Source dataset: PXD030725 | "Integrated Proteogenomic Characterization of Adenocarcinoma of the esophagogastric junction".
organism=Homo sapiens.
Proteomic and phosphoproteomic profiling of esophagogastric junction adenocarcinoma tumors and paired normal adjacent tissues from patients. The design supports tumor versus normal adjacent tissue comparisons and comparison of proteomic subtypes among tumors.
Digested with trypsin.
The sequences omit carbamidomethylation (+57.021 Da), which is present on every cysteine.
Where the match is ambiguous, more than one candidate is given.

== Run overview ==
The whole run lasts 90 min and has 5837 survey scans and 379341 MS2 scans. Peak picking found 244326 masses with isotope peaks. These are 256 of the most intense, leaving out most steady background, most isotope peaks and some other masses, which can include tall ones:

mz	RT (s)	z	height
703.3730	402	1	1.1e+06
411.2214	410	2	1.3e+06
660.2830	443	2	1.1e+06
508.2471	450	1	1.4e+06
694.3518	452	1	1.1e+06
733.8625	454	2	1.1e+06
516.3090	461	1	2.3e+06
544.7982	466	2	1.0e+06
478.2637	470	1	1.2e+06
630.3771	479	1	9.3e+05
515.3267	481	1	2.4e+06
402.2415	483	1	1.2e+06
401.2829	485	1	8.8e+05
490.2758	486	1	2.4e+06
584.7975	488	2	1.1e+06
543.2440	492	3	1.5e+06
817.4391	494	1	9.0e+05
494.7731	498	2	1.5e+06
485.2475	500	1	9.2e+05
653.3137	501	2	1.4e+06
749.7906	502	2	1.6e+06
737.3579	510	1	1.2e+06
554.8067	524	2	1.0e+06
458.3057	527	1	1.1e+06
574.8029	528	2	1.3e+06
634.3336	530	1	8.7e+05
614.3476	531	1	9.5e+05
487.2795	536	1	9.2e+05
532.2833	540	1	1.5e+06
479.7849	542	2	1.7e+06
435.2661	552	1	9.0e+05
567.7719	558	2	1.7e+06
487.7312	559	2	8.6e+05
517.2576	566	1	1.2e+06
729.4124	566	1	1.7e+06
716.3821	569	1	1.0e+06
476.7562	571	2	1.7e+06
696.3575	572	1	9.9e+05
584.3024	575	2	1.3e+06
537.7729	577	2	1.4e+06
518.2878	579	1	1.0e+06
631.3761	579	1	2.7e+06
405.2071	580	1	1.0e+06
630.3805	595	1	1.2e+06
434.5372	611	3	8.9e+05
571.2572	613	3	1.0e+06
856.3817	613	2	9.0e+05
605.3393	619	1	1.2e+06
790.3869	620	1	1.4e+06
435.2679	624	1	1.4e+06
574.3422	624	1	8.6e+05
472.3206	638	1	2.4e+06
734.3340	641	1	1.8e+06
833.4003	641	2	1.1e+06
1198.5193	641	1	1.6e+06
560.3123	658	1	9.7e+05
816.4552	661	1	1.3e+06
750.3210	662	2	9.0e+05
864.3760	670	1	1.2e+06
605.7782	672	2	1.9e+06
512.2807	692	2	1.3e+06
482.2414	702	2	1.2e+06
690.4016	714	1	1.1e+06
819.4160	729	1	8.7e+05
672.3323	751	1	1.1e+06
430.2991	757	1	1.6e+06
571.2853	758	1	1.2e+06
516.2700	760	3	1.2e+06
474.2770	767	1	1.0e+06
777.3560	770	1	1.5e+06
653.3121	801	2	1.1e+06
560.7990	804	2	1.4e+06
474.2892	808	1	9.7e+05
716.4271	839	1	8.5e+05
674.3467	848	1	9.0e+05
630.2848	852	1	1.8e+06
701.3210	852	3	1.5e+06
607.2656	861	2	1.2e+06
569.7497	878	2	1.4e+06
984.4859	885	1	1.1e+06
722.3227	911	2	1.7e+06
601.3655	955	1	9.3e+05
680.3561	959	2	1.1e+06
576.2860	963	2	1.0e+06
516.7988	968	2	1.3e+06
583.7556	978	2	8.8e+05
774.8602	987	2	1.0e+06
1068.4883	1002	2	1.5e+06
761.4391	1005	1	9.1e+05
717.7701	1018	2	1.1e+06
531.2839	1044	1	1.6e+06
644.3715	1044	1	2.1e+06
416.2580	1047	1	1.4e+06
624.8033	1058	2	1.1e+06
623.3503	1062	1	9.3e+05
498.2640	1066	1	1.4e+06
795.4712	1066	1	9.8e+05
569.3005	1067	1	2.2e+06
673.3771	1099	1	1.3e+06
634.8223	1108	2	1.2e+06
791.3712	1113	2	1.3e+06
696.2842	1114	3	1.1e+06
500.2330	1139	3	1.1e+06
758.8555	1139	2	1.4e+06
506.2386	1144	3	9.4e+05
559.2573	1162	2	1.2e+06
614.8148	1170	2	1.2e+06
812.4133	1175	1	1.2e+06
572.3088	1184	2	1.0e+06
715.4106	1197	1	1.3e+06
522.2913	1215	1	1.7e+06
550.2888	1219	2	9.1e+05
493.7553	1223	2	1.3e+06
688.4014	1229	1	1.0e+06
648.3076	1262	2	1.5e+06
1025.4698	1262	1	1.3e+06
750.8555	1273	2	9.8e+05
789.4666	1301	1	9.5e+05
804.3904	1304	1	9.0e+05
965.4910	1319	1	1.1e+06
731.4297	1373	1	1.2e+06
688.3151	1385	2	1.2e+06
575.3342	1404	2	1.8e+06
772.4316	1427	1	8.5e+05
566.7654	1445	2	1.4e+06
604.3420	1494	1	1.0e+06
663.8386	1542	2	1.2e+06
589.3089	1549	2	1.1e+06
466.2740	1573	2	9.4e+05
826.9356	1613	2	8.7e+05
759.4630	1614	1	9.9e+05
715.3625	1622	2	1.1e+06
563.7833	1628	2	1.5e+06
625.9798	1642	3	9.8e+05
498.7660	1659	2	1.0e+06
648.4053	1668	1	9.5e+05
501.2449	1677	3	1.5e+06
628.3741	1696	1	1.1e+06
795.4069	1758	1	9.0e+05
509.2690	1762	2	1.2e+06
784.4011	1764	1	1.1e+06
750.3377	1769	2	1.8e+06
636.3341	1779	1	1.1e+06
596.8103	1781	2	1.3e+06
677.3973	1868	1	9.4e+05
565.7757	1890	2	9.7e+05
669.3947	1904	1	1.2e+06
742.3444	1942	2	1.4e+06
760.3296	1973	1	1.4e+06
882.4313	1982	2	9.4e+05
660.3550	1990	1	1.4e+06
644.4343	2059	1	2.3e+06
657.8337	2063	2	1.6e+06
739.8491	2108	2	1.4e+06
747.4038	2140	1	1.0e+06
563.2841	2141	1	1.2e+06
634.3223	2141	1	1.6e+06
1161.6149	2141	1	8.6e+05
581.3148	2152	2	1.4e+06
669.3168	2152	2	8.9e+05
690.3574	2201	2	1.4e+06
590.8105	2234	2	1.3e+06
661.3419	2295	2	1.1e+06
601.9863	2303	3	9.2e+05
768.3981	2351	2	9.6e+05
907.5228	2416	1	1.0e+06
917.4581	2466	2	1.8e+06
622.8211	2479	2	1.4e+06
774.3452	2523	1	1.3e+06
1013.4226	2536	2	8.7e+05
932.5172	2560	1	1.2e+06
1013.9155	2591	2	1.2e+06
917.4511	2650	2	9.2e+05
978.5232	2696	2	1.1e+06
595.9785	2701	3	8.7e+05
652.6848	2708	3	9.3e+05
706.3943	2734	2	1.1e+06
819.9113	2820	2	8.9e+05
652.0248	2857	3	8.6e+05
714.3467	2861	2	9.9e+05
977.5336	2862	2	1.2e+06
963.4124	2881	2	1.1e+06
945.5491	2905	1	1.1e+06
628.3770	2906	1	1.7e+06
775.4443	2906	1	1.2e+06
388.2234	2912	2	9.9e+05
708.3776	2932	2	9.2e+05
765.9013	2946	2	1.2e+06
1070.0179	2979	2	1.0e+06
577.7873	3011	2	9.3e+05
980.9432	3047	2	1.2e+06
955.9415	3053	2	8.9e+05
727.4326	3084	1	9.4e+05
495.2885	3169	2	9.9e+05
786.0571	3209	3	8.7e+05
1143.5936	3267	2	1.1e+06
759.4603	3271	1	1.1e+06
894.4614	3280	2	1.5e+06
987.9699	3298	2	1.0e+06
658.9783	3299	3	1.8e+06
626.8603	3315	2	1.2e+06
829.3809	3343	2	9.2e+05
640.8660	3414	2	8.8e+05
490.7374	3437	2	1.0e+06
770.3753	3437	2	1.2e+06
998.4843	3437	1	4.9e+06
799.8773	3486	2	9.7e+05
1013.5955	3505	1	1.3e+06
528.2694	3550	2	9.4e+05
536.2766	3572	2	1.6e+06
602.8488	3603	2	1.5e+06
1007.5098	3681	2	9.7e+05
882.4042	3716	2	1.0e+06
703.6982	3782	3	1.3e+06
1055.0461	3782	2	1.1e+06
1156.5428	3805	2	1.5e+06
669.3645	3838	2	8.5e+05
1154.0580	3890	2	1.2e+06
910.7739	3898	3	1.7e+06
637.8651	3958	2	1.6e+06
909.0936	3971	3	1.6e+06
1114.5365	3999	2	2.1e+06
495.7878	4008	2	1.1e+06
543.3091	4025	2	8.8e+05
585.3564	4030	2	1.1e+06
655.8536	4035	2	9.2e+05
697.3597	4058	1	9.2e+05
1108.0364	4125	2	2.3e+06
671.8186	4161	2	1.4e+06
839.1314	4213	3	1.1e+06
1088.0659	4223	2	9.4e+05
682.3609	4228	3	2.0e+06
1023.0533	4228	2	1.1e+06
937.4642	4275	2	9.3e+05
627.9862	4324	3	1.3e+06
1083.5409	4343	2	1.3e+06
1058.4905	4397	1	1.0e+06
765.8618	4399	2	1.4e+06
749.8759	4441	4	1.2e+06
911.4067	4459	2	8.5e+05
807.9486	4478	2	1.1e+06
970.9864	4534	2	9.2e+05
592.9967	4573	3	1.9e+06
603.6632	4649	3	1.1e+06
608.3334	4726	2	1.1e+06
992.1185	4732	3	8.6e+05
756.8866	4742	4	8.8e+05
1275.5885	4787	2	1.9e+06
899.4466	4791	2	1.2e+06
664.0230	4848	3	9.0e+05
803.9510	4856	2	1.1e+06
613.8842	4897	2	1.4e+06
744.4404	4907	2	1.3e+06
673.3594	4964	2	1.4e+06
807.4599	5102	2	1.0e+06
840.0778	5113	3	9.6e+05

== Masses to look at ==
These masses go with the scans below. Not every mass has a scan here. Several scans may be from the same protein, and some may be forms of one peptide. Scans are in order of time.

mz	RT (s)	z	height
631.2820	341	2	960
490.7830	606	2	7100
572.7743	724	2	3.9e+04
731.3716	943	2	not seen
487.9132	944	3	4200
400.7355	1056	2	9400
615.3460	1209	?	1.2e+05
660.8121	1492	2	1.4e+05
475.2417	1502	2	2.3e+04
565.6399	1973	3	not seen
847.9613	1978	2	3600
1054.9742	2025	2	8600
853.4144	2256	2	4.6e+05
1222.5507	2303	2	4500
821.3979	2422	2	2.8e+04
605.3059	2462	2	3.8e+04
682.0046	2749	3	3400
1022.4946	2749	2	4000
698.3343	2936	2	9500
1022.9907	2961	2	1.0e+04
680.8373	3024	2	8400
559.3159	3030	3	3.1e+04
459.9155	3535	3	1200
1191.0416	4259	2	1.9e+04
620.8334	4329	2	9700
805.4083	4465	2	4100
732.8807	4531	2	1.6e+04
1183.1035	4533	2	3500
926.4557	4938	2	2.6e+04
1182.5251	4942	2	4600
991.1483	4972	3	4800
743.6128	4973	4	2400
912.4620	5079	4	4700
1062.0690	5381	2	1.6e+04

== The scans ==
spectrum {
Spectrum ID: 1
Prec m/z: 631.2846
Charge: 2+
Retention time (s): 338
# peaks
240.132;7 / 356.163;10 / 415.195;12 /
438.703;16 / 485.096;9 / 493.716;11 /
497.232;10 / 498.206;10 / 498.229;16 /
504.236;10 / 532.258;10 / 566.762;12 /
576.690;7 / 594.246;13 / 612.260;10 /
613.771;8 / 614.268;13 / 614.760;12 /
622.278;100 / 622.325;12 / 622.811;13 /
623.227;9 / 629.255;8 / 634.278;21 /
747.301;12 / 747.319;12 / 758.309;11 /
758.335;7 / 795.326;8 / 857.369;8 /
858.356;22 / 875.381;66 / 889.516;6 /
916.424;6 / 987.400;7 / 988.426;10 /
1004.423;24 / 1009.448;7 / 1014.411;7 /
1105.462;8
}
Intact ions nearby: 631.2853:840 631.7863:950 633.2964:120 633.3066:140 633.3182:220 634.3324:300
Match: EKEQNEAEER
Certainty: 0.99
Peak annotations: 622.278 = p-H2O²⁺, 875.381 = y7, 1004.423 = y8, 858.356 = y7-NH3, 498.229 = b4-NH3, 415.195 = b7²⁺, 566.762 = y9²⁺, 747.319 = y6, 493.716 = y8-H2O²⁺, 497.232 = b4-H2O, 504.236 = y4, 612.260 = b5-NH3, 857.369 = y7-H2O, 987.400 = y8-NH3, 758.335 = b6, 240.132 = b2-H2O

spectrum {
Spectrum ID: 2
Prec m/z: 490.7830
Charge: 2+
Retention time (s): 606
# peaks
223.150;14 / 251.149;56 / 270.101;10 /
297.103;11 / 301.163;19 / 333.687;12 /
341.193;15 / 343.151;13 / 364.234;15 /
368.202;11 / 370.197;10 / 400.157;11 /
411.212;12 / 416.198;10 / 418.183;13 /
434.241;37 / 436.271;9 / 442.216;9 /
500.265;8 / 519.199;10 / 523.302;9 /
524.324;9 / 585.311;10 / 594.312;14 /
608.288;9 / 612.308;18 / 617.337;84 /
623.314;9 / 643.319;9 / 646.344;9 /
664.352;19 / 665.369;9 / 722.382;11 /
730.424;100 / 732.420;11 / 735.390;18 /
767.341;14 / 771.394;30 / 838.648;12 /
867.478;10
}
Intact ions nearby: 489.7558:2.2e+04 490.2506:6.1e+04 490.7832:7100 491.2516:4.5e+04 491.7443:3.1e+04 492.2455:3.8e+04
Match: LHIYHAVK
Certainty: 0.99
Peak annotations: 730.424 = y6, 617.337 = y5, 251.149 = b2, 434.241 = y7²⁺, 664.352 = b5, 735.390 = b6, 364.234 = b3, 368.202 = b6²⁺, 867.478 = y7, 646.344 = b5-H2O

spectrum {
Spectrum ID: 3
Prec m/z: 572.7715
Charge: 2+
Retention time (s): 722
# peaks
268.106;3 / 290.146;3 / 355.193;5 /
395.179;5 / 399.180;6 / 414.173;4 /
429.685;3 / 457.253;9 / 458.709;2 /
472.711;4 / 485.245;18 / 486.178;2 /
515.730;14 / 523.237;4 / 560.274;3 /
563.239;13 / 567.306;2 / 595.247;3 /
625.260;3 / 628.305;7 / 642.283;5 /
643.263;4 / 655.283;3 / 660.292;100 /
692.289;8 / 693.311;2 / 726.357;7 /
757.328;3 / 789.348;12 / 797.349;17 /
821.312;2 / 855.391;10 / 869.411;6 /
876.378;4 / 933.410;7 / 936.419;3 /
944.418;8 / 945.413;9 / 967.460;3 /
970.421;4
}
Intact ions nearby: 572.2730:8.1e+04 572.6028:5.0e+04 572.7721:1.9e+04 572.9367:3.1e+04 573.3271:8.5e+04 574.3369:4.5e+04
Match: VTFHPTGDDR
Certainty: 0.99
Peak annotations: 660.292 = y6, 485.245 = b4, 797.349 = y7, 563.239 = y5, 855.391 = b8, 457.253 = a4, 945.413 = y8+i, 944.418 = y8, 399.180 = y7²⁺, 642.283 = y6-H2O, 472.711 = y8²⁺, 970.421 = b9, 643.263 = y6-NH3, 523.237 = y9²⁺, 290.146 = y2, 486.178 = internal-PTGDD
Likely co-fragmented peptide: IPGSPPESM[Oxidation]GR (2+, m/z 572.27): 355.193 = b4, 595.247 = y5, 789.348 = y7, 876.378 = y8, 933.410 = y9

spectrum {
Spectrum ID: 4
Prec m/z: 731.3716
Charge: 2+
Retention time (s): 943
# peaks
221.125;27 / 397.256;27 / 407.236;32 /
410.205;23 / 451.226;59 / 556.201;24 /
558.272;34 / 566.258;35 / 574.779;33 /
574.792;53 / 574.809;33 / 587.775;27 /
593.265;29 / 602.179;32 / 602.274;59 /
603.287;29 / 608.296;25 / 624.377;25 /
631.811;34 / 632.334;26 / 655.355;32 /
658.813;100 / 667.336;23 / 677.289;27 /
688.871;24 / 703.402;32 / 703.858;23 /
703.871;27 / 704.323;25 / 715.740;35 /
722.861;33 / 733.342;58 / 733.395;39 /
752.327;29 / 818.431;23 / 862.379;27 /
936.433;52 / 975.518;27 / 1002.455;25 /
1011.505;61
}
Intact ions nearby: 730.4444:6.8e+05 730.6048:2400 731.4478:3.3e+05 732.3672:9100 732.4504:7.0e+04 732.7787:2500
Match: AEIHDLQEEHIK
Certainty: 0.90
Peak annotations: 1011.505 = y8, 451.226 = b4, 574.792 = y9²⁺, 936.433 = b8, 566.258 = b5, 722.861 = p-NH3²⁺, 593.265 = b10-NH3²⁺, 397.256 = y3

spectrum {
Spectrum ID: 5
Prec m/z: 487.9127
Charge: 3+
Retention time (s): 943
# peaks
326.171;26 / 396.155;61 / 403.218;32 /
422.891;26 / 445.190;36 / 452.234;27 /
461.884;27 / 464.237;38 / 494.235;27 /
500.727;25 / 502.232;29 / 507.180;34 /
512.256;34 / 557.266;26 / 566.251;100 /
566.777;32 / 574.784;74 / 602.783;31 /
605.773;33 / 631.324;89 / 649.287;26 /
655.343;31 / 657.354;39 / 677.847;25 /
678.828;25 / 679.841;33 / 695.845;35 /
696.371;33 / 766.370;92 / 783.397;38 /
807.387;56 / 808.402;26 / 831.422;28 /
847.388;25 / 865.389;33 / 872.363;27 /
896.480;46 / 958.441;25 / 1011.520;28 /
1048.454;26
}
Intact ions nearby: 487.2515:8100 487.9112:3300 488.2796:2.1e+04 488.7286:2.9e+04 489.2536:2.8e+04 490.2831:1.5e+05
Same neutral mass as scan 4, in a different charge state and at about the same time. Shared peaks include that scan's b5, y8 and y9²⁺.
Match: AEIHDLQEEHIK
Certainty: 0.99
Peak annotations: 566.251 = b5, 766.370 = y6-NH3, 631.324 = y10²⁺, 574.784 = y9²⁺, 807.387 = b7, 896.480 = y7, 783.397 = y6, 464.237 = y11³⁺, 695.845 = y11²⁺, 655.343 = y5, 1011.520 = y8, 494.235 = internal-HDLQ, 1048.454 = b9-NH3

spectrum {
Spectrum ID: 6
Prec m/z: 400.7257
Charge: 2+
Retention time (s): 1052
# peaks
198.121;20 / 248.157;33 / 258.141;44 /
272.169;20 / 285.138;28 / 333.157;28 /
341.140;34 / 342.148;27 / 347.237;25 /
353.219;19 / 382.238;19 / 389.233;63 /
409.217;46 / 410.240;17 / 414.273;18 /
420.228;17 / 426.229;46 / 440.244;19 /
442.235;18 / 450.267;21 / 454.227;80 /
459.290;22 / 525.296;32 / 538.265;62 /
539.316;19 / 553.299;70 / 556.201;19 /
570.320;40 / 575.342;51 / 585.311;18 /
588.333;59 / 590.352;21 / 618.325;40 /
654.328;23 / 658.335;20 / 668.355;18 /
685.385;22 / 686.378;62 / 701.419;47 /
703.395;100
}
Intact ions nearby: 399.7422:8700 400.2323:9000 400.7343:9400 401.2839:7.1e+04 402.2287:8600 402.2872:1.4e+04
Match: PQDLVTK
Certainty: 0.95
Peak annotations: 703.395 = y6, 454.227 = b4, 553.299 = b5, 686.378 = y6-NH3, 575.342 = y5, 426.229 = a4, 341.140 = b3, 248.157 = y2, 525.296 = a5, 685.385 = y6-H2O, 198.121 = a2

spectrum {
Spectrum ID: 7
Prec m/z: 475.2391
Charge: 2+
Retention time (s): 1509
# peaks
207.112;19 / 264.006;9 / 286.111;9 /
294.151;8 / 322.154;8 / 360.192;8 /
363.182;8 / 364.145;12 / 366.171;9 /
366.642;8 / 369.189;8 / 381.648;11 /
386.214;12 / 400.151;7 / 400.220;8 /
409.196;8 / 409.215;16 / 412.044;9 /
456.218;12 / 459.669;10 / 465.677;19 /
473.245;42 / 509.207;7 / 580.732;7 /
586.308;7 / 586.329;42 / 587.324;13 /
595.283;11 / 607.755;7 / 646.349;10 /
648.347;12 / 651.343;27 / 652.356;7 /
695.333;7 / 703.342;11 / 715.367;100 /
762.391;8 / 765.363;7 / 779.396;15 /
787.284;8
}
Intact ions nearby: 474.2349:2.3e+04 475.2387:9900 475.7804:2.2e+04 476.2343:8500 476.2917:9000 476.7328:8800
Match: SFEISPNR
Certainty: 0.99
Peak annotations: 715.367 = y6, 586.329 = y5, 473.245 = y4, 207.112 = a2, 364.145 = b3, 456.218 = y4-NH3, 386.214 = y3, 369.189 = y3-NH3

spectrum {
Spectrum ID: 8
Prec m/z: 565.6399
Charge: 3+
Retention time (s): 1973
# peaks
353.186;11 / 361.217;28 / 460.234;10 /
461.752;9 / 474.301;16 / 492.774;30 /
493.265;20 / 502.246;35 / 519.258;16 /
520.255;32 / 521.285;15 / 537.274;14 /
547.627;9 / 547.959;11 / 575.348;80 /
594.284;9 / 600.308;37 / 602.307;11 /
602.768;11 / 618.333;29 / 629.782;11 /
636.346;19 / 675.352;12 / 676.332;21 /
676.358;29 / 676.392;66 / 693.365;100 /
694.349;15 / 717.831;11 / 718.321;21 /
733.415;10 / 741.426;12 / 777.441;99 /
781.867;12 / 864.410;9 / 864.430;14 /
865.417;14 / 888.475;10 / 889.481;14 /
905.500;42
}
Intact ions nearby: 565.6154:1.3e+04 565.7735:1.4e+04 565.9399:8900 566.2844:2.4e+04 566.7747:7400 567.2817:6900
Match: QHALSVGPQTTTLSVR
Certainty: 0.99
Peak annotations: 693.365 = b7, 777.441 = y7, 575.348 = y5, 676.392 = y6, 905.500 = y8, 492.774 = y9-H2O²⁺, 618.333 = b6-H2O, 361.217 = y3, 676.332 = b7-NH3, 493.265 = y9-NH3²⁺, 636.346 = b6, 474.301 = y4, 521.285 = y10-H2O²⁺, 537.274 = b5, 675.352 = b7-H2O, 602.307 = b12-H2O²⁺, 888.475 = y8-NH3

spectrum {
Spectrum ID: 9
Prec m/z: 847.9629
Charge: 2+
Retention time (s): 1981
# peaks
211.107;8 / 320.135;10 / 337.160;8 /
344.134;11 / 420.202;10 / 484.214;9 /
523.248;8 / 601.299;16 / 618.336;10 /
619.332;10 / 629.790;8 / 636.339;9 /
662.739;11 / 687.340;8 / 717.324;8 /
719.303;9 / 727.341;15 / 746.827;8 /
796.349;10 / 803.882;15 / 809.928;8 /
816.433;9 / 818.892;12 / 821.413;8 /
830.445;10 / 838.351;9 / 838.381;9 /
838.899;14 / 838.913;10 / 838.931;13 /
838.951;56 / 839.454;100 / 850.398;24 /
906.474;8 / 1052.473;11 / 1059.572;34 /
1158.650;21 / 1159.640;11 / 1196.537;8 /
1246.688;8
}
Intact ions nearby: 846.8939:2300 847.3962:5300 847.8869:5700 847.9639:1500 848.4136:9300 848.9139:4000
Match: QHALSVGPQTTTLSVR
Certainty: 0.60
Runners-up: something unlisted (confidence 0.40)
Peak annotations: 839.454 = p-NH3²⁺, 838.951 = p-H2O²⁺, 1059.572 = y10, 1158.650 = y11, 320.135 = b3-NH3, 619.332 = b6-NH3, 618.336 = b6-H2O, 636.339 = b6, 337.160 = b3

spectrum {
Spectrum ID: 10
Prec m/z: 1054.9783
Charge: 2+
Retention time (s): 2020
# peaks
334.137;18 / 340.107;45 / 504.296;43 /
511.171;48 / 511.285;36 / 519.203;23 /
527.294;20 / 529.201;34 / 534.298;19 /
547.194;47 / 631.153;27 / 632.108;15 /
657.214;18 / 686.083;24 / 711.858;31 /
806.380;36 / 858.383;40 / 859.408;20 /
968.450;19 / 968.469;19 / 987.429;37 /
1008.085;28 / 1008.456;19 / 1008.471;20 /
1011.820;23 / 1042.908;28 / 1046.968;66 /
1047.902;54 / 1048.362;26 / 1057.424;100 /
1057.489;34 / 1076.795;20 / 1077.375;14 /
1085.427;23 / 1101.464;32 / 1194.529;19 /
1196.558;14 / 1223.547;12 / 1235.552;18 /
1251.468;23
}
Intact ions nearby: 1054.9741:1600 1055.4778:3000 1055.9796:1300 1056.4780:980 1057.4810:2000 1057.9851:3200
Match: SSGEGEPLTGDATTELSQDSK
Certainty: 0.60
Runners-up: something unlisted (confidence 0.40)
Peak annotations: 547.194 = b6, 858.383 = b9, 806.380 = y7, 1101.464 = b12, 519.203 = a6, 1008.471 = y9, 1194.529 = y11

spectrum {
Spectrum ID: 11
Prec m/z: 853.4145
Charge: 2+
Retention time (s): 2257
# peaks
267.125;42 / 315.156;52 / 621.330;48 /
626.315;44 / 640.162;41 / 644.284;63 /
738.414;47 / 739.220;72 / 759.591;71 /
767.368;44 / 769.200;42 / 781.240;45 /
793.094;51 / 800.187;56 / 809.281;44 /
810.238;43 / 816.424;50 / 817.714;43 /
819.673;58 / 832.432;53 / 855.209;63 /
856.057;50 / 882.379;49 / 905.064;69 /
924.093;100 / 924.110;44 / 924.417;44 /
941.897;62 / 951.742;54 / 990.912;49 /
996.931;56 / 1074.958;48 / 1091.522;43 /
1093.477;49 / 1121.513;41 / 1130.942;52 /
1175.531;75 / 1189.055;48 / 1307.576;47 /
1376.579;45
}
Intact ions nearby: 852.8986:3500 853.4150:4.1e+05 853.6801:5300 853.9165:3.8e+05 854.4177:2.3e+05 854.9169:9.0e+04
Match: not identified

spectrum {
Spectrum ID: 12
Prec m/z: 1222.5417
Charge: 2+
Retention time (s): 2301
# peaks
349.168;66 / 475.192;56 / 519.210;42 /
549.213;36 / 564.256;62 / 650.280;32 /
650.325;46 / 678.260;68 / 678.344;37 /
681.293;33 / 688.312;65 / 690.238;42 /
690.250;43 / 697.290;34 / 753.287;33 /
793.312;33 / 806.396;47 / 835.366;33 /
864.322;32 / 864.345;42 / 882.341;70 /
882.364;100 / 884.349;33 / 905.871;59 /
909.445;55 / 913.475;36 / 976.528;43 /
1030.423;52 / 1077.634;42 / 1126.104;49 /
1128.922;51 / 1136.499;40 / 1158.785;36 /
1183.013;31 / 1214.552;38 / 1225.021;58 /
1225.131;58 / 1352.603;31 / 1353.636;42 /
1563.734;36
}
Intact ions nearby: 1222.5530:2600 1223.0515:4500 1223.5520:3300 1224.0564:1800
Match: ATYSSGEGEPLTGDATTELSQDSK
Certainty: 0.90
Peak annotations: 882.341 = b9, 678.260 = b7-H2O, 349.168 = y3, 564.256 = y5, 1136.499 = y22²⁺, 864.322 = b9-H2O, 1352.603 = y13

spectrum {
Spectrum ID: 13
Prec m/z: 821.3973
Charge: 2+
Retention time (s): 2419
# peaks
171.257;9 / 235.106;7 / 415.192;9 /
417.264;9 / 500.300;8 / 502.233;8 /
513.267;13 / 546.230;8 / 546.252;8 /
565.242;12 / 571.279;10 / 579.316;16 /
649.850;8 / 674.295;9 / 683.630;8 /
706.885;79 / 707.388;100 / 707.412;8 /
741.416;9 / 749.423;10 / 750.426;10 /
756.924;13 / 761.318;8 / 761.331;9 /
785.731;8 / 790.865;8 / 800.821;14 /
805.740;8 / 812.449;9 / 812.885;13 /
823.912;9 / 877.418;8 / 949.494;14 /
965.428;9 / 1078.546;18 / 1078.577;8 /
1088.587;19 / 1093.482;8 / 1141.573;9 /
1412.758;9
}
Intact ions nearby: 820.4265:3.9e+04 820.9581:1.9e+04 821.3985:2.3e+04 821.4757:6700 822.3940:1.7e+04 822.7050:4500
Match: GQNTYEEAAVYIQR
Certainty: 0.70
Runners-up: something unlisted (confidence 0.30)
Peak annotations: 1078.546 = y9, 579.316 = y4, 949.494 = y8, 812.885 = p-NH3²⁺, 749.423 = y6, 546.230 = b5-H2O

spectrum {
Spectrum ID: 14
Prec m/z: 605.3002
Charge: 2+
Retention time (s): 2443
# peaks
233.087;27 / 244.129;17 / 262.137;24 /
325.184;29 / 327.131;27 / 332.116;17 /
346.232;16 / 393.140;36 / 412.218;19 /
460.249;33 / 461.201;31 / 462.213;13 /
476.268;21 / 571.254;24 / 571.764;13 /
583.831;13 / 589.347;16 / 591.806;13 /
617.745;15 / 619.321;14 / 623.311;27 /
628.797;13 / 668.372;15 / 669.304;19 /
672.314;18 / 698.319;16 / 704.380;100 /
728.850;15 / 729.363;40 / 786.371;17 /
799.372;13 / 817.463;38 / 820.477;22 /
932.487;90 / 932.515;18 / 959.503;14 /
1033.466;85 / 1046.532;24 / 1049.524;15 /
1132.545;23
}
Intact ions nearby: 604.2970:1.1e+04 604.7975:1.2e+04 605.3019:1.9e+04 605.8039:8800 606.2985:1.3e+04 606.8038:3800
Match: YNDIDLTIDK
Certainty: 0.99
Peak annotations: 704.380 = y6, 932.487 = y8, 817.463 = y7, 393.140 = b3, 1046.532 = y9, 262.137 = y2, 476.268 = y4, 244.129 = y2-H2O, 589.347 = y5

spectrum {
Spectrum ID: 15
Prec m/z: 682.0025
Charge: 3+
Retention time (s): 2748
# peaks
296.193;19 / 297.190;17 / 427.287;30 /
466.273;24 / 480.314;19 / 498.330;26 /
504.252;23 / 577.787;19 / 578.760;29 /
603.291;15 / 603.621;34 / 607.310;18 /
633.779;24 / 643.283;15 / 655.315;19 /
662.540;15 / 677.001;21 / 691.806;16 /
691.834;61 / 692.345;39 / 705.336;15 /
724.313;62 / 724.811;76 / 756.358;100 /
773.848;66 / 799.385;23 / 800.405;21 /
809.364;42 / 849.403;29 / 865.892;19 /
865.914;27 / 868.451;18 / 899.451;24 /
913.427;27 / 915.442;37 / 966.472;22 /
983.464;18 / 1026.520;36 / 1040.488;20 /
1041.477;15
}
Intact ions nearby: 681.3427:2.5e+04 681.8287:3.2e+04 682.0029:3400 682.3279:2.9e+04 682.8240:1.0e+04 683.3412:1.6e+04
Match: ITVIAVYEDGDGGHLTGNGR
Certainty: 0.90
Peak annotations: 724.811 = y14²⁺+i, 773.848 = y15²⁺, 724.313 = y14²⁺, 809.364 = y16²⁺, 915.442 = y18²⁺, 427.287 = b4, 865.914 = y17²⁺, 498.330 = b5, 633.779 = y13-H2O²⁺, 504.252 = y5, 1040.488 = y11, 480.314 = b5-H2O, 296.193 = b3-H2O, 983.464 = y10, 705.336 = b14-H2O²⁺

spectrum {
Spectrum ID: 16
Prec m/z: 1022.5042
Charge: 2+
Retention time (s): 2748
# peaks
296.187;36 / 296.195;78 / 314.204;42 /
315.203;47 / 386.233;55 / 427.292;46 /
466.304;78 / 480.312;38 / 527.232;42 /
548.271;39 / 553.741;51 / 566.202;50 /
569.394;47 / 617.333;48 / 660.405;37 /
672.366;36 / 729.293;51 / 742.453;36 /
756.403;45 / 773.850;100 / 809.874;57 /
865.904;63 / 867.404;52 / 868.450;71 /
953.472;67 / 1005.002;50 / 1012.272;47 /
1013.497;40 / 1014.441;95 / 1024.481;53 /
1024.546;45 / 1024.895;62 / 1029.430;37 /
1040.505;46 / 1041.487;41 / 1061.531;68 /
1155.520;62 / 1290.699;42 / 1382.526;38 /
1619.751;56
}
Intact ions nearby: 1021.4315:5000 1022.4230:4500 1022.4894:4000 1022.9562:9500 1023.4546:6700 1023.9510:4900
Same neutral mass as scan 15, at another charge and at about the same time. Recurring here: scan 15's b4, y11, y15²⁺ and y17²⁺.
Match: ITVIAVYEDGDGGHLTGNGR
Certainty: 0.90
Peak annotations: 773.850 = y15²⁺, 296.195 = b3-H2O, 868.450 = y9, 1061.531 = b10, 865.904 = y17²⁺, 1155.520 = y12, 617.333 = y6, 427.292 = b4, 1040.505 = y11, 314.204 = b3, 1013.497 = p-H2O²⁺, 480.312 = b5-H2O, 742.453 = b7-H2O

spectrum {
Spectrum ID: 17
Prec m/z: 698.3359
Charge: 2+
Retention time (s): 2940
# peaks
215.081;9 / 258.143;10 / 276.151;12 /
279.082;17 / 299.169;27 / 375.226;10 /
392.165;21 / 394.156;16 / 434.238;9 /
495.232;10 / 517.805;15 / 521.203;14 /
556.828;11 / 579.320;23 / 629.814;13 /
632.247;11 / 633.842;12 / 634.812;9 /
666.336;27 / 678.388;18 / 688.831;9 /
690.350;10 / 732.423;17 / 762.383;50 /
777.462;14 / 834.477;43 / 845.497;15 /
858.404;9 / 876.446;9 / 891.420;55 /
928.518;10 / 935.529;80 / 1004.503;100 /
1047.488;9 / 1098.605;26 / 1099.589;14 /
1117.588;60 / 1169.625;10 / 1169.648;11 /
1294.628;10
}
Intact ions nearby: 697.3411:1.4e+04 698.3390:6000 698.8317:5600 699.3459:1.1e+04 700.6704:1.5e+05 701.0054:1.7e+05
Match: MM[Oxidation]LLENCLVEK
Certainty: 0.55
Runners-up: M[Oxidation]MLLENCLVEK (confidence 0.45)
The doubt is over which residue is modified.
Peak annotations under the best match: 1004.503 = y8, 1117.588 = y9, 891.420 = y7, 762.383 = y6, 666.336 = p-CH4SO²⁺, 392.165 = b3, 279.082 = b2, 276.151 = y2, 258.143 = y2-H2O, 375.226 = y3
Likely co-fragmented peptide: LNAYTGVVYLQR (2+, m/z 698.88): 299.169 = b3, 579.320 = y4, 678.388 = y5, 777.462 = y6, 834.477 = y7, 935.529 = y8, 1169.625 = y10

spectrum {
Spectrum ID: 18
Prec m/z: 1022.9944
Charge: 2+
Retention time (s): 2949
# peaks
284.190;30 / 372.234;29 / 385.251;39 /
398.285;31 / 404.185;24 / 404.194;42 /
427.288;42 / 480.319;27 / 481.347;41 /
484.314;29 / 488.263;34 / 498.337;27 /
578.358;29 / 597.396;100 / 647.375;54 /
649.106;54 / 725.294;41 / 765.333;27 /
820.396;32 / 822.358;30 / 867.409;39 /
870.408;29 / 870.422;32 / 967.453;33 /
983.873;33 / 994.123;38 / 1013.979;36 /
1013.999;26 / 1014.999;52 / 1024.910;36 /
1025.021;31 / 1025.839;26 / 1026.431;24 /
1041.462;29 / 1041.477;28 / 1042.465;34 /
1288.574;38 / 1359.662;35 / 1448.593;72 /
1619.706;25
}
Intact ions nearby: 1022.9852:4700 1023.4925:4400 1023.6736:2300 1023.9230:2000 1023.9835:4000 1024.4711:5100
Match: not identified

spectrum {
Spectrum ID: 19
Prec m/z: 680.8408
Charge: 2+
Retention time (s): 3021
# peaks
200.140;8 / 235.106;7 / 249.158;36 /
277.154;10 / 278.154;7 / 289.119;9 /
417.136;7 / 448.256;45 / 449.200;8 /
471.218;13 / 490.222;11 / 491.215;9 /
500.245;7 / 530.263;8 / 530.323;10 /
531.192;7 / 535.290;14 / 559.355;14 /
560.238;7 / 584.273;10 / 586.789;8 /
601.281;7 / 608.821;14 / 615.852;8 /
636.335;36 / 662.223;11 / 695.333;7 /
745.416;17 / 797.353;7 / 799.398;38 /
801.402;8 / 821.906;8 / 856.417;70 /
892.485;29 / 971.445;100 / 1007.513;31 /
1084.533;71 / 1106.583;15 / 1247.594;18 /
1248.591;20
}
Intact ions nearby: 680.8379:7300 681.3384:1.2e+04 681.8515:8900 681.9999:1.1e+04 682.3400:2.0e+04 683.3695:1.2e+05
Match: IYLDGYTSPGFK
Certainty: 0.99
Peak annotations: 971.445 = y9, 1084.533 = y10, 856.417 = y8, 448.256 = y4, 799.398 = y7, 636.335 = y6, 249.158 = a2, 1248.591 = y11+i, 1247.594 = y11, 535.290 = y5, 277.154 = b2, 449.200 = internal-YLDG

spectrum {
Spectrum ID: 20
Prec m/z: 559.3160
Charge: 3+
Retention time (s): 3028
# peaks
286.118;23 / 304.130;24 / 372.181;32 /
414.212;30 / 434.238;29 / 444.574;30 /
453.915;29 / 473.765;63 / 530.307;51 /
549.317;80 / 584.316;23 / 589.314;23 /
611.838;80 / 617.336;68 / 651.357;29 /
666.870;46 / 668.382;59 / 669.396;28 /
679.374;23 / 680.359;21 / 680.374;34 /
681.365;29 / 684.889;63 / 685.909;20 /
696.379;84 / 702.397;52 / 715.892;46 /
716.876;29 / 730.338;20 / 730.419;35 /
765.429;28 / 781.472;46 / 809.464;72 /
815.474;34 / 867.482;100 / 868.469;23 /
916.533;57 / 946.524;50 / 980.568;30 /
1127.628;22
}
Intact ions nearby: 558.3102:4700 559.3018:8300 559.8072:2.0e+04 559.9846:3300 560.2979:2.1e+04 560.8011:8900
Compared with scan 2, this peptide measures about 695.37 Da heavier. Recurring here: that scan's y5, y6, y7 and y7²⁺. Moved by the same mass, divided by the ion's charge: that scan's b2 to 946.524 (b8 here), b6²⁺ to 715.892 (b12²⁺ here).
Match: HGILQFLHIYHAVK
Certainty: 0.99
Peak annotations: 867.482 = y7, 696.379 = b6, 549.317 = b5, 611.838 = b10²⁺, 809.464 = b7, 617.336 = y5, 473.765 = b8²⁺, 684.889 = y11²⁺, 668.382 = a6, 530.307 = b9²⁺, 946.524 = b8, 781.472 = a7, 715.892 = b12²⁺, 730.419 = y6, 680.374 = b11²⁺, 980.568 = y8, 414.212 = internal-HIY, 434.238 = y7²⁺, 765.429 = b13²⁺, 1127.628 = y9
Likely co-fragmented peptide: AMTILLEEAK (2+, m/z 559.81): 304.130 = b3, 589.314 = y5, 702.397 = y6, 916.533 = y8

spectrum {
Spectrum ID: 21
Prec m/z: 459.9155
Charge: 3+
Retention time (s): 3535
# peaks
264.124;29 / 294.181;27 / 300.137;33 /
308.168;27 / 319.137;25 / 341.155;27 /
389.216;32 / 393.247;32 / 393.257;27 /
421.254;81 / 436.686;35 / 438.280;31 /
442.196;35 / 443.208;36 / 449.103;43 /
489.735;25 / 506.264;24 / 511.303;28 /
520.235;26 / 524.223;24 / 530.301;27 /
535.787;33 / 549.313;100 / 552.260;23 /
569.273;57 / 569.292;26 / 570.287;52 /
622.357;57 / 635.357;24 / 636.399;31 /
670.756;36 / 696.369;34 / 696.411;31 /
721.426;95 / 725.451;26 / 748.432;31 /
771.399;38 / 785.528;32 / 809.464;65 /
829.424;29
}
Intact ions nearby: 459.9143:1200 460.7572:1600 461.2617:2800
Compared with scan 20, this peptide measures about 298.20 Da lighter. Shared peaks include scan 20's b5, b6, b7 and b9²⁺. Moved by the same mass, divided by the ion's charge: that scan's y5 to 319.137 (y2 here), y7 to 569.292 (y4 here), y9 to 829.424 (y6 here), y11²⁺ to 535.787 (y8²⁺ here).
Match: HGILQFLHIYH
Certainty: 0.98
Peak annotations: 549.313 = b5, 421.254 = b4, 809.464 = b7, 696.369 = b6, 535.787 = y8²⁺, 389.216 = internal-LQF, 829.424 = y6, 393.257 = a4, 530.301 = b9²⁺, 308.168 = b3, 569.292 = y4, 319.137 = y2

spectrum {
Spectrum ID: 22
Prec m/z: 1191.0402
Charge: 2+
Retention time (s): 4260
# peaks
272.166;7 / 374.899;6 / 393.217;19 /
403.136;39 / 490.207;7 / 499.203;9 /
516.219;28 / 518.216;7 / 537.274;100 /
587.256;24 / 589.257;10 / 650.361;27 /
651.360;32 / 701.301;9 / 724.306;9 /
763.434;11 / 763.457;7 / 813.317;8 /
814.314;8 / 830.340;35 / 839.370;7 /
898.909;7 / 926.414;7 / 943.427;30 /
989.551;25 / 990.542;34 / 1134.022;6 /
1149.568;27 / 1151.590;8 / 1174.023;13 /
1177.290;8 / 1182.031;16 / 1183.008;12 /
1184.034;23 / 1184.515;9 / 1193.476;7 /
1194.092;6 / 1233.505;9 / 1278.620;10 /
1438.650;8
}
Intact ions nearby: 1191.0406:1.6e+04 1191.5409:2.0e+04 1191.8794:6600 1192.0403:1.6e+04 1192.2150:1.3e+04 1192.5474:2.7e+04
Match: CNQIANELCECPELLGSAFR
Certainty: 0.99
Peak annotations: 537.274 = y5, 403.136 = b3, 830.340 = b7, 943.427 = b8, 516.219 = b4, 650.361 = y6, 1149.568 = y10, 989.551 = y9, 587.256 = b5, 393.217 = y3, 1182.031 = p-H2O²⁺, 1278.620 = y11, 701.301 = b6, 499.203 = b4-NH3, 814.314 = b7-NH3+i, 813.317 = b7-NH3, 1438.650 = y12, 763.457 = y7, 926.414 = b8-NH3

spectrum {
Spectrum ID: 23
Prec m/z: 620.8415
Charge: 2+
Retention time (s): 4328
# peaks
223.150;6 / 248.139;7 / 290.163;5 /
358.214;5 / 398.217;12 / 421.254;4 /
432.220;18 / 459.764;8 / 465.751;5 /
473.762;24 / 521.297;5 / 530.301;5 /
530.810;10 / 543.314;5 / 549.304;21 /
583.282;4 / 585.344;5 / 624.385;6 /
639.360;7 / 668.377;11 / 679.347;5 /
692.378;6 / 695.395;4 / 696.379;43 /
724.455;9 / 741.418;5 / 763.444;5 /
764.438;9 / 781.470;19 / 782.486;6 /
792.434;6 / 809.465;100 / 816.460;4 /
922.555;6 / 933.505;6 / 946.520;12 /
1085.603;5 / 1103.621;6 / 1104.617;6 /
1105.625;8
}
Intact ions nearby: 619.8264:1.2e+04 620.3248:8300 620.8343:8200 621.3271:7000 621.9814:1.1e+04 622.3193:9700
Relative to scan 21, this peptide measures about 137.06 Da lighter. The peaks in common include that scan's b4, b5, b6, b7 and b9²⁺. Shifted by that mass: that scan's y6 to 692.378 (y5 here).
Match: HGILQFLHIY
Certainty: 0.99
Peak annotations: 809.465 = b7, 696.379 = b6, 473.762 = b8²⁺, 549.304 = b5, 781.470 = a7, 432.220 = y3, 946.520 = b8, 398.217 = internal-FLH, 1105.625 = y9+2i, 792.434 = b7-NH3, 1104.617 = y9+i, 692.378 = y5, 1103.621 = y9, 933.505 = y7, 530.301 = b9²⁺, 521.297 = b9-H2O²⁺, 679.347 = b6-NH3, 290.163 = b3-H2O, 421.254 = b4

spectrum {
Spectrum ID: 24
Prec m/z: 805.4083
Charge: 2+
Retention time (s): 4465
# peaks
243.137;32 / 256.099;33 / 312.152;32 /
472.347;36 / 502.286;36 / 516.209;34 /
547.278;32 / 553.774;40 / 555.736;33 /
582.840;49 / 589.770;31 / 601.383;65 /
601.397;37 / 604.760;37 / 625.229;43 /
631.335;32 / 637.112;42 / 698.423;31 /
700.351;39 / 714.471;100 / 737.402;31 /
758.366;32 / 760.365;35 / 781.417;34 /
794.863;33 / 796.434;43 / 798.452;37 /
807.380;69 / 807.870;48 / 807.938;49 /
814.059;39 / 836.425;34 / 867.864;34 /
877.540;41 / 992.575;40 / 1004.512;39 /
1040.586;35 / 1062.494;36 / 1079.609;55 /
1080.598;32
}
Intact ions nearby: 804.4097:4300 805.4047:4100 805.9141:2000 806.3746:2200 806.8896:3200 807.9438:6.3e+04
Match: WSEQSDYLELLVK
Certainty: 0.99
Peak annotations: 714.471 = y6, 1079.609 = y9, 877.540 = y7, 992.575 = y8, 601.397 = y5, 472.347 = y4

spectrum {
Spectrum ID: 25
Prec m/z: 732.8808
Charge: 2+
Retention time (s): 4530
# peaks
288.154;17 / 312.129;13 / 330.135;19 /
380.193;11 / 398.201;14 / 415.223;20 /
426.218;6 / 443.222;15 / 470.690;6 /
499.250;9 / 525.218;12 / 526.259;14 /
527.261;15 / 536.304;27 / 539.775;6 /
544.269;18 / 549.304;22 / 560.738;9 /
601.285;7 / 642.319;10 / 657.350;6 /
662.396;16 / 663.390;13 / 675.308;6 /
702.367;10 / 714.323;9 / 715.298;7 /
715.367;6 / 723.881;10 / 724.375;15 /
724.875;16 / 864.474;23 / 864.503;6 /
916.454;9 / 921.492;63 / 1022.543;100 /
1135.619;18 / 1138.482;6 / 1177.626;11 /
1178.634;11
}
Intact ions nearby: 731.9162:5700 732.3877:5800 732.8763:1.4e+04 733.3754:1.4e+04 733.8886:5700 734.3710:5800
Match: GGNTLTGMALNFIR
Certainty: 0.90
Peak annotations: 1022.543 = y9, 921.492 = y8, 864.474 = y7, 549.304 = y4, 330.135 = b4, 544.269 = b6, 1135.619 = y10, 724.875 = p-NH3²⁺+i, 662.396 = y5, 724.375 = p-NH3²⁺, 443.222 = b5, 526.259 = b6-H2O, 312.129 = b4-H2O, 723.881 = p-H2O²⁺, 916.454 = b10, 714.323 = b8-H2O, 601.285 = b7, 715.298 = b8-NH3

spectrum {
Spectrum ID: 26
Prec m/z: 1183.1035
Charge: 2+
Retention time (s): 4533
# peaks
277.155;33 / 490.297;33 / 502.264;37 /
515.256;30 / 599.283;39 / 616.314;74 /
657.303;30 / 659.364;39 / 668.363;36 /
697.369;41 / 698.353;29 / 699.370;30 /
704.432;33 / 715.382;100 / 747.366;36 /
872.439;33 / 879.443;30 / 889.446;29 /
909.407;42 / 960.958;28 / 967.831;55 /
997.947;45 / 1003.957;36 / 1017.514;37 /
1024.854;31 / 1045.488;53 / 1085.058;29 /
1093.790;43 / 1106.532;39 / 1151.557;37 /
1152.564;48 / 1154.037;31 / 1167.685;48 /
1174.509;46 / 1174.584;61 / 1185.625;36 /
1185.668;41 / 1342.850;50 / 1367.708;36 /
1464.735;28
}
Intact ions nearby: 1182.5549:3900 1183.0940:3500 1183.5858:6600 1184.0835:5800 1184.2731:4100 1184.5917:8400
Match: TVMVANVGPASYNVEETLTTLR
Certainty: 0.90
Peak annotations: 715.382 = b7, 616.314 = b6, 1174.584 = p-NH3²⁺, 697.369 = b7-H2O, 599.283 = b6-NH3, 502.264 = b5, 1017.514 = y19²⁺, 490.297 = y4, 704.432 = y6, 698.353 = b7-NH3

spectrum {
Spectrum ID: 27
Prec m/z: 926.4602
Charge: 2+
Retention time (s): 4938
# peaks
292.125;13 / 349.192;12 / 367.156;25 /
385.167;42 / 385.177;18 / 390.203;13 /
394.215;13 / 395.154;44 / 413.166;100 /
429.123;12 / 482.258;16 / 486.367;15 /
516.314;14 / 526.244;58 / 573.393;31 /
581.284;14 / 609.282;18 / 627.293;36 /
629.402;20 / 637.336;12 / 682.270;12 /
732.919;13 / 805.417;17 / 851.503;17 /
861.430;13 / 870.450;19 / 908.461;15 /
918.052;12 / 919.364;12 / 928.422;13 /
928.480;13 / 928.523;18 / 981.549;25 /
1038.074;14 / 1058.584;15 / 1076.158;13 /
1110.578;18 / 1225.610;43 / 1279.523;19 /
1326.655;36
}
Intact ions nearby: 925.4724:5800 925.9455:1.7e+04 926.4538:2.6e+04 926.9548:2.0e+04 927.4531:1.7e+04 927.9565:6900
Match: [Gln->pyro-Glu]-QDSVITDEMNYSLILK
Certainty: 0.90
Peak annotations: 413.166 = b4, 526.244 = b5, 395.154 = b4-H2O, 1225.610 = y10, 627.293 = b6, 1326.655 = y11, 573.393 = y5, 981.549 = y8, 1279.523 = b11, 609.282 = b6-H2O, 1110.578 = y9, 486.367 = y4

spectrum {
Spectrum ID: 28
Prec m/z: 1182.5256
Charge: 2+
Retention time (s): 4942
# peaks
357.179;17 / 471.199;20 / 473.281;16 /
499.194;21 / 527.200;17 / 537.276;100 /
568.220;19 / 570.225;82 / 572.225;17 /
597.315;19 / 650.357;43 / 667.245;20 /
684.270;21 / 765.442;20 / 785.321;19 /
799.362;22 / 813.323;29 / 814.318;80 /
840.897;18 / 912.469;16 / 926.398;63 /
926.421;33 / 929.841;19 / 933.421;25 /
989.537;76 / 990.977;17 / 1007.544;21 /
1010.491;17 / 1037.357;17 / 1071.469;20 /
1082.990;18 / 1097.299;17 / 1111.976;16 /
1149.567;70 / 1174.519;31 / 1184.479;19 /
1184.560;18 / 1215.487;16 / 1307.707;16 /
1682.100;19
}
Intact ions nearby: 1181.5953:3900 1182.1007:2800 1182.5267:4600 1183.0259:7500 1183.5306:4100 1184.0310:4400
Match: CN[Ammonia-loss]QIANELCECPELLGSAFR
Certainty: 0.25
Runners-up: CNQ[Ammonia-loss]IANELCECPELLGSAFR (confidence 0.15); something unlisted (confidence 0.60)
The doubt is over which residue is modified.
Peak annotations under the best match: 537.276 = y5, 570.225 = b5, 989.537 = y9, 1149.567 = y10, 926.398 = b8, 650.357 = y6, 813.323 = b7, 933.421 = y16²⁺, 684.270 = b6, 499.194 = b4, 667.245 = b6-NH3, 471.199 = a4, 785.321 = a7, 840.897 = y14²⁺, 1215.487 = b10

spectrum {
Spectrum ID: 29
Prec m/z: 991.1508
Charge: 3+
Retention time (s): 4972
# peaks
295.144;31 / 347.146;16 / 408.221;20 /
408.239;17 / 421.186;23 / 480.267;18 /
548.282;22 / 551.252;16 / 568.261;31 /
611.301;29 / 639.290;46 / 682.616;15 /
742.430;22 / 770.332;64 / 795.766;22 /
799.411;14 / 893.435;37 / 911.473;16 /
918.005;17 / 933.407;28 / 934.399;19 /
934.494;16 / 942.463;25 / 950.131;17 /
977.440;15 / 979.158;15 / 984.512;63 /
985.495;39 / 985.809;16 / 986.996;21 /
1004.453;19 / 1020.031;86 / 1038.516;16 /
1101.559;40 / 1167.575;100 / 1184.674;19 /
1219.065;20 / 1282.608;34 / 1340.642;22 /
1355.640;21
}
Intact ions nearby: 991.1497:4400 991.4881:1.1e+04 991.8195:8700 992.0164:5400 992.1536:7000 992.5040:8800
Match: FFLCAMYAPICTLEFLHDPIKPCK
Certainty: 0.90
Peak annotations: 1020.031 = y17²⁺, 770.332 = b6, 984.512 = y16²⁺, 639.290 = b5, 1101.559 = y18²⁺, 985.495 = p-NH3³⁺, 1282.608 = y21²⁺, 295.144 = b2, 568.261 = b4, 611.301 = a5, 933.407 = b7, 742.430 = y6, 408.221 = b3, 1004.453 = b8, 799.411 = y13²⁺

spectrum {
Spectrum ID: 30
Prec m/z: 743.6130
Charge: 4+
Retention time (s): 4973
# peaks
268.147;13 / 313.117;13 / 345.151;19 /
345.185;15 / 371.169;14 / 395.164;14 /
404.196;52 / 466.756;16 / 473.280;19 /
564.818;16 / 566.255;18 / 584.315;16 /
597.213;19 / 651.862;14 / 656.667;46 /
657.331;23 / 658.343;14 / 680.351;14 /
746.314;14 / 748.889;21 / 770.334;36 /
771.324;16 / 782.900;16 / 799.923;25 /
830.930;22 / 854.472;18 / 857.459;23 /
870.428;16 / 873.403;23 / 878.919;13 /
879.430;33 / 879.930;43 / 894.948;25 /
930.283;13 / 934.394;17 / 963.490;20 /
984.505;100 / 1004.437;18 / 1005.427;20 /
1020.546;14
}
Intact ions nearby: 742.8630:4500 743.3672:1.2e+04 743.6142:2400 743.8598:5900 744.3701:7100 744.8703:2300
Same neutral mass as scan 29, at another charge and at about the same time. Recurring here: scan 29's b6, b8 and y16²⁺.
Match: FFLCAMYAPICTLEFLHDPIKPCK
Certainty: 0.90
Peak annotations: 984.505 = y16²⁺, 404.196 = y3, 656.667 = y16³⁺, 879.930 = y14²⁺+i, 770.334 = b6, 879.430 = y14²⁺, 857.459 = y7, 748.889 = y12²⁺, 1004.437 = b8, 870.428 = y14-H2O²⁺, 680.351 = y17³⁺

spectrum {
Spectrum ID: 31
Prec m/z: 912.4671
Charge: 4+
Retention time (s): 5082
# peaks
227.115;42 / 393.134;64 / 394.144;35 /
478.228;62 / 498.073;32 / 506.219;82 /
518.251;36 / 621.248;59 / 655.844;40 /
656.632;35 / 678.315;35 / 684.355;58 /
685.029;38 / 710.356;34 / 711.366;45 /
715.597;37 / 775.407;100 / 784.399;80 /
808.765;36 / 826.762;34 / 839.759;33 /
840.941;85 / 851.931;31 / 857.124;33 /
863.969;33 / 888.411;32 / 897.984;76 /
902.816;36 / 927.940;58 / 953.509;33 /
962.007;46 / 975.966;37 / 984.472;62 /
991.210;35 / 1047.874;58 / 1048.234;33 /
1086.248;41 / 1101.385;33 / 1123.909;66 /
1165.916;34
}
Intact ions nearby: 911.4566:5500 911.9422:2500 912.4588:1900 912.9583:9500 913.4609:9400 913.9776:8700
Match: YNDIDLTIDKEIYEQLLQEGIDHLLAQHVAH
Certainty: 0.90
Peak annotations: 775.407 = y7, 840.941 = y15²⁺, 506.219 = b4, 784.399 = y14²⁺, 1123.909 = y29³⁺, 393.134 = b3, 478.228 = a4, 621.248 = b5, 1047.874 = y27³⁺, 684.355 = y18³⁺, 711.366 = y13-H2O²⁺, 227.115 = y2, 655.844 = y12²⁺

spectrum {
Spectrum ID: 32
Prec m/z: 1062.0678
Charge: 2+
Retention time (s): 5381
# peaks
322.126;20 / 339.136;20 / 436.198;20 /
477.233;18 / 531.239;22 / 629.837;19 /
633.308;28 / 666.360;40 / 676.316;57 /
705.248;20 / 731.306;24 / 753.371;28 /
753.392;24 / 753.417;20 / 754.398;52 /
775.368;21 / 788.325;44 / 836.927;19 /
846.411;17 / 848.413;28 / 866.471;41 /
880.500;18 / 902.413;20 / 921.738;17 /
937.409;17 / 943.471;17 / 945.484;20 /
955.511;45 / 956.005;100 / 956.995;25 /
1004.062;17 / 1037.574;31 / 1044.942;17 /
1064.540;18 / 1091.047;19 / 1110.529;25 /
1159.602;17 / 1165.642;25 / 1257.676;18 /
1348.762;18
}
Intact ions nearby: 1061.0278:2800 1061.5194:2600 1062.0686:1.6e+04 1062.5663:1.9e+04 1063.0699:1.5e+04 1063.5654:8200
Match: SFEISPNRVQISLVQYSR
Certainty: 0.60
Runners-up: something unlisted (confidence 0.40)
Peak annotations: 775.368 = b7, 880.500 = y15²⁺, 477.233 = b4, 1348.762 = y11

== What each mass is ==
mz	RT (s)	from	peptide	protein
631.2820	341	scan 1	EKEQNEAEER	ZNF638
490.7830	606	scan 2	LHIYHAVK	GCLC
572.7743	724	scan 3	VTFHPTGDDR	COL12A1
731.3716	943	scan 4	AEIHDLQEEHIK	KIF3B
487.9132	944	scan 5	AEIHDLQEEHIK	KIF3B
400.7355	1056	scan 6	PQDLVTK	COL12A1
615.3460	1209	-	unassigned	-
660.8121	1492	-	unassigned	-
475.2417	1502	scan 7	SFEISPNR	COL12A1
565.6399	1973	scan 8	QHALSVGPQTTTLSVR	COL12A1
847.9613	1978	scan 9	QHALSVGPQTTTLSVR (uncertain)	COL12A1, if the peptide is right
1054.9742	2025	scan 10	SSGEGEPLTGDATTELSQDSK (uncertain)	COL12A1, if the peptide is right
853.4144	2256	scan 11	unassigned	-
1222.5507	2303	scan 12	ATYSSGEGEPLTGDATTELSQDSK	COL12A1
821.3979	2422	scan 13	GQNTYEEAAVYIQR (uncertain)	GNAZ, if the peptide is right
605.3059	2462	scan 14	YNDIDLTIDK	GCLC
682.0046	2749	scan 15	ITVIAVYEDGDGGHLTGNGR	COL12A1
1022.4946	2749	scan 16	ITVIAVYEDGDGGHLTGNGR	COL12A1
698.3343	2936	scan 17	MM[Oxidation]LLENCLVEK (site uncertain)	SFRP4
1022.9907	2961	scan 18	unassigned	-
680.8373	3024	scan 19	IYLDGYTSPGFK	COL12A1
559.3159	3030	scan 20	HGILQFLHIYHAVK	GCLC
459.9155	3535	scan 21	HGILQFLHIYH	GCLC
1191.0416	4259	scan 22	CNQIANELCECPELLGSAFR	GCLC
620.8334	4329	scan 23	HGILQFLHIY	GCLC
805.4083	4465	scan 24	WSEQSDYLELLVK	LAIR1
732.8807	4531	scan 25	GGNTLTGMALNFIR	COL12A1
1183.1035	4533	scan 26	TVMVANVGPASYNVEETLTTLR	KIF3B
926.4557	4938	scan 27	[Gln->pyro-Glu]-QDSVITDEMNYSLILK	GCLC
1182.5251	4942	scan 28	CN[Ammonia-loss]QIANELCECPELLGSAFR (only a guess)	GCLC, if the peptide is right
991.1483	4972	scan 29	FFLCAMYAPICTLEFLHDPIKPCK	SFRP4
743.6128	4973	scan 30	FFLCAMYAPICTLEFLHDPIKPCK	SFRP4
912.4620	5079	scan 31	YNDIDLTIDKEIYEQLLQEGIDHLLAQHVAH	GCLC
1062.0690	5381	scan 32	SFEISPNRVQISLVQYSR (uncertain)	COL12A1, if the peptide is right

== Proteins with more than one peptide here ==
- Scans 2, 14, 20, 21, 22, 23, 27 and 31: 8 peptides of Glutamate--cysteine ligase catalytic subunit (GCLC, P48506). These scans cover residues 25-38, 343-373 and 589-624 of its 637 residues. Scan 28 may belong here too.
- Scans 3, 6, 7, 8, 12, 15, 16, 19 and 25: 8 peptides of Collagen alpha-1(XII) chain (COL12A1, Q99715). These scans cover residues 377-392, 469-476, 908-914, 977-1000, 1119-1128, 1273-1286, 2093-2112 and 2511-2522 of its 3063 residues. Scans 9, 10 and 32 may belong here too.
- Scans 4, 5 and 26: 2 peptides of Kinesin-like protein KIF3B (KIF3B, O15066). These scans cover residues 311-332 and 553-564 of its 747 residues.
- Scans 17, 29 and 30: 2 peptides of Secreted frizzled-related protein 4 (SFRP4, Q6FHJ7). These scans cover residues 75-98 and 265-275 of its 346 residues.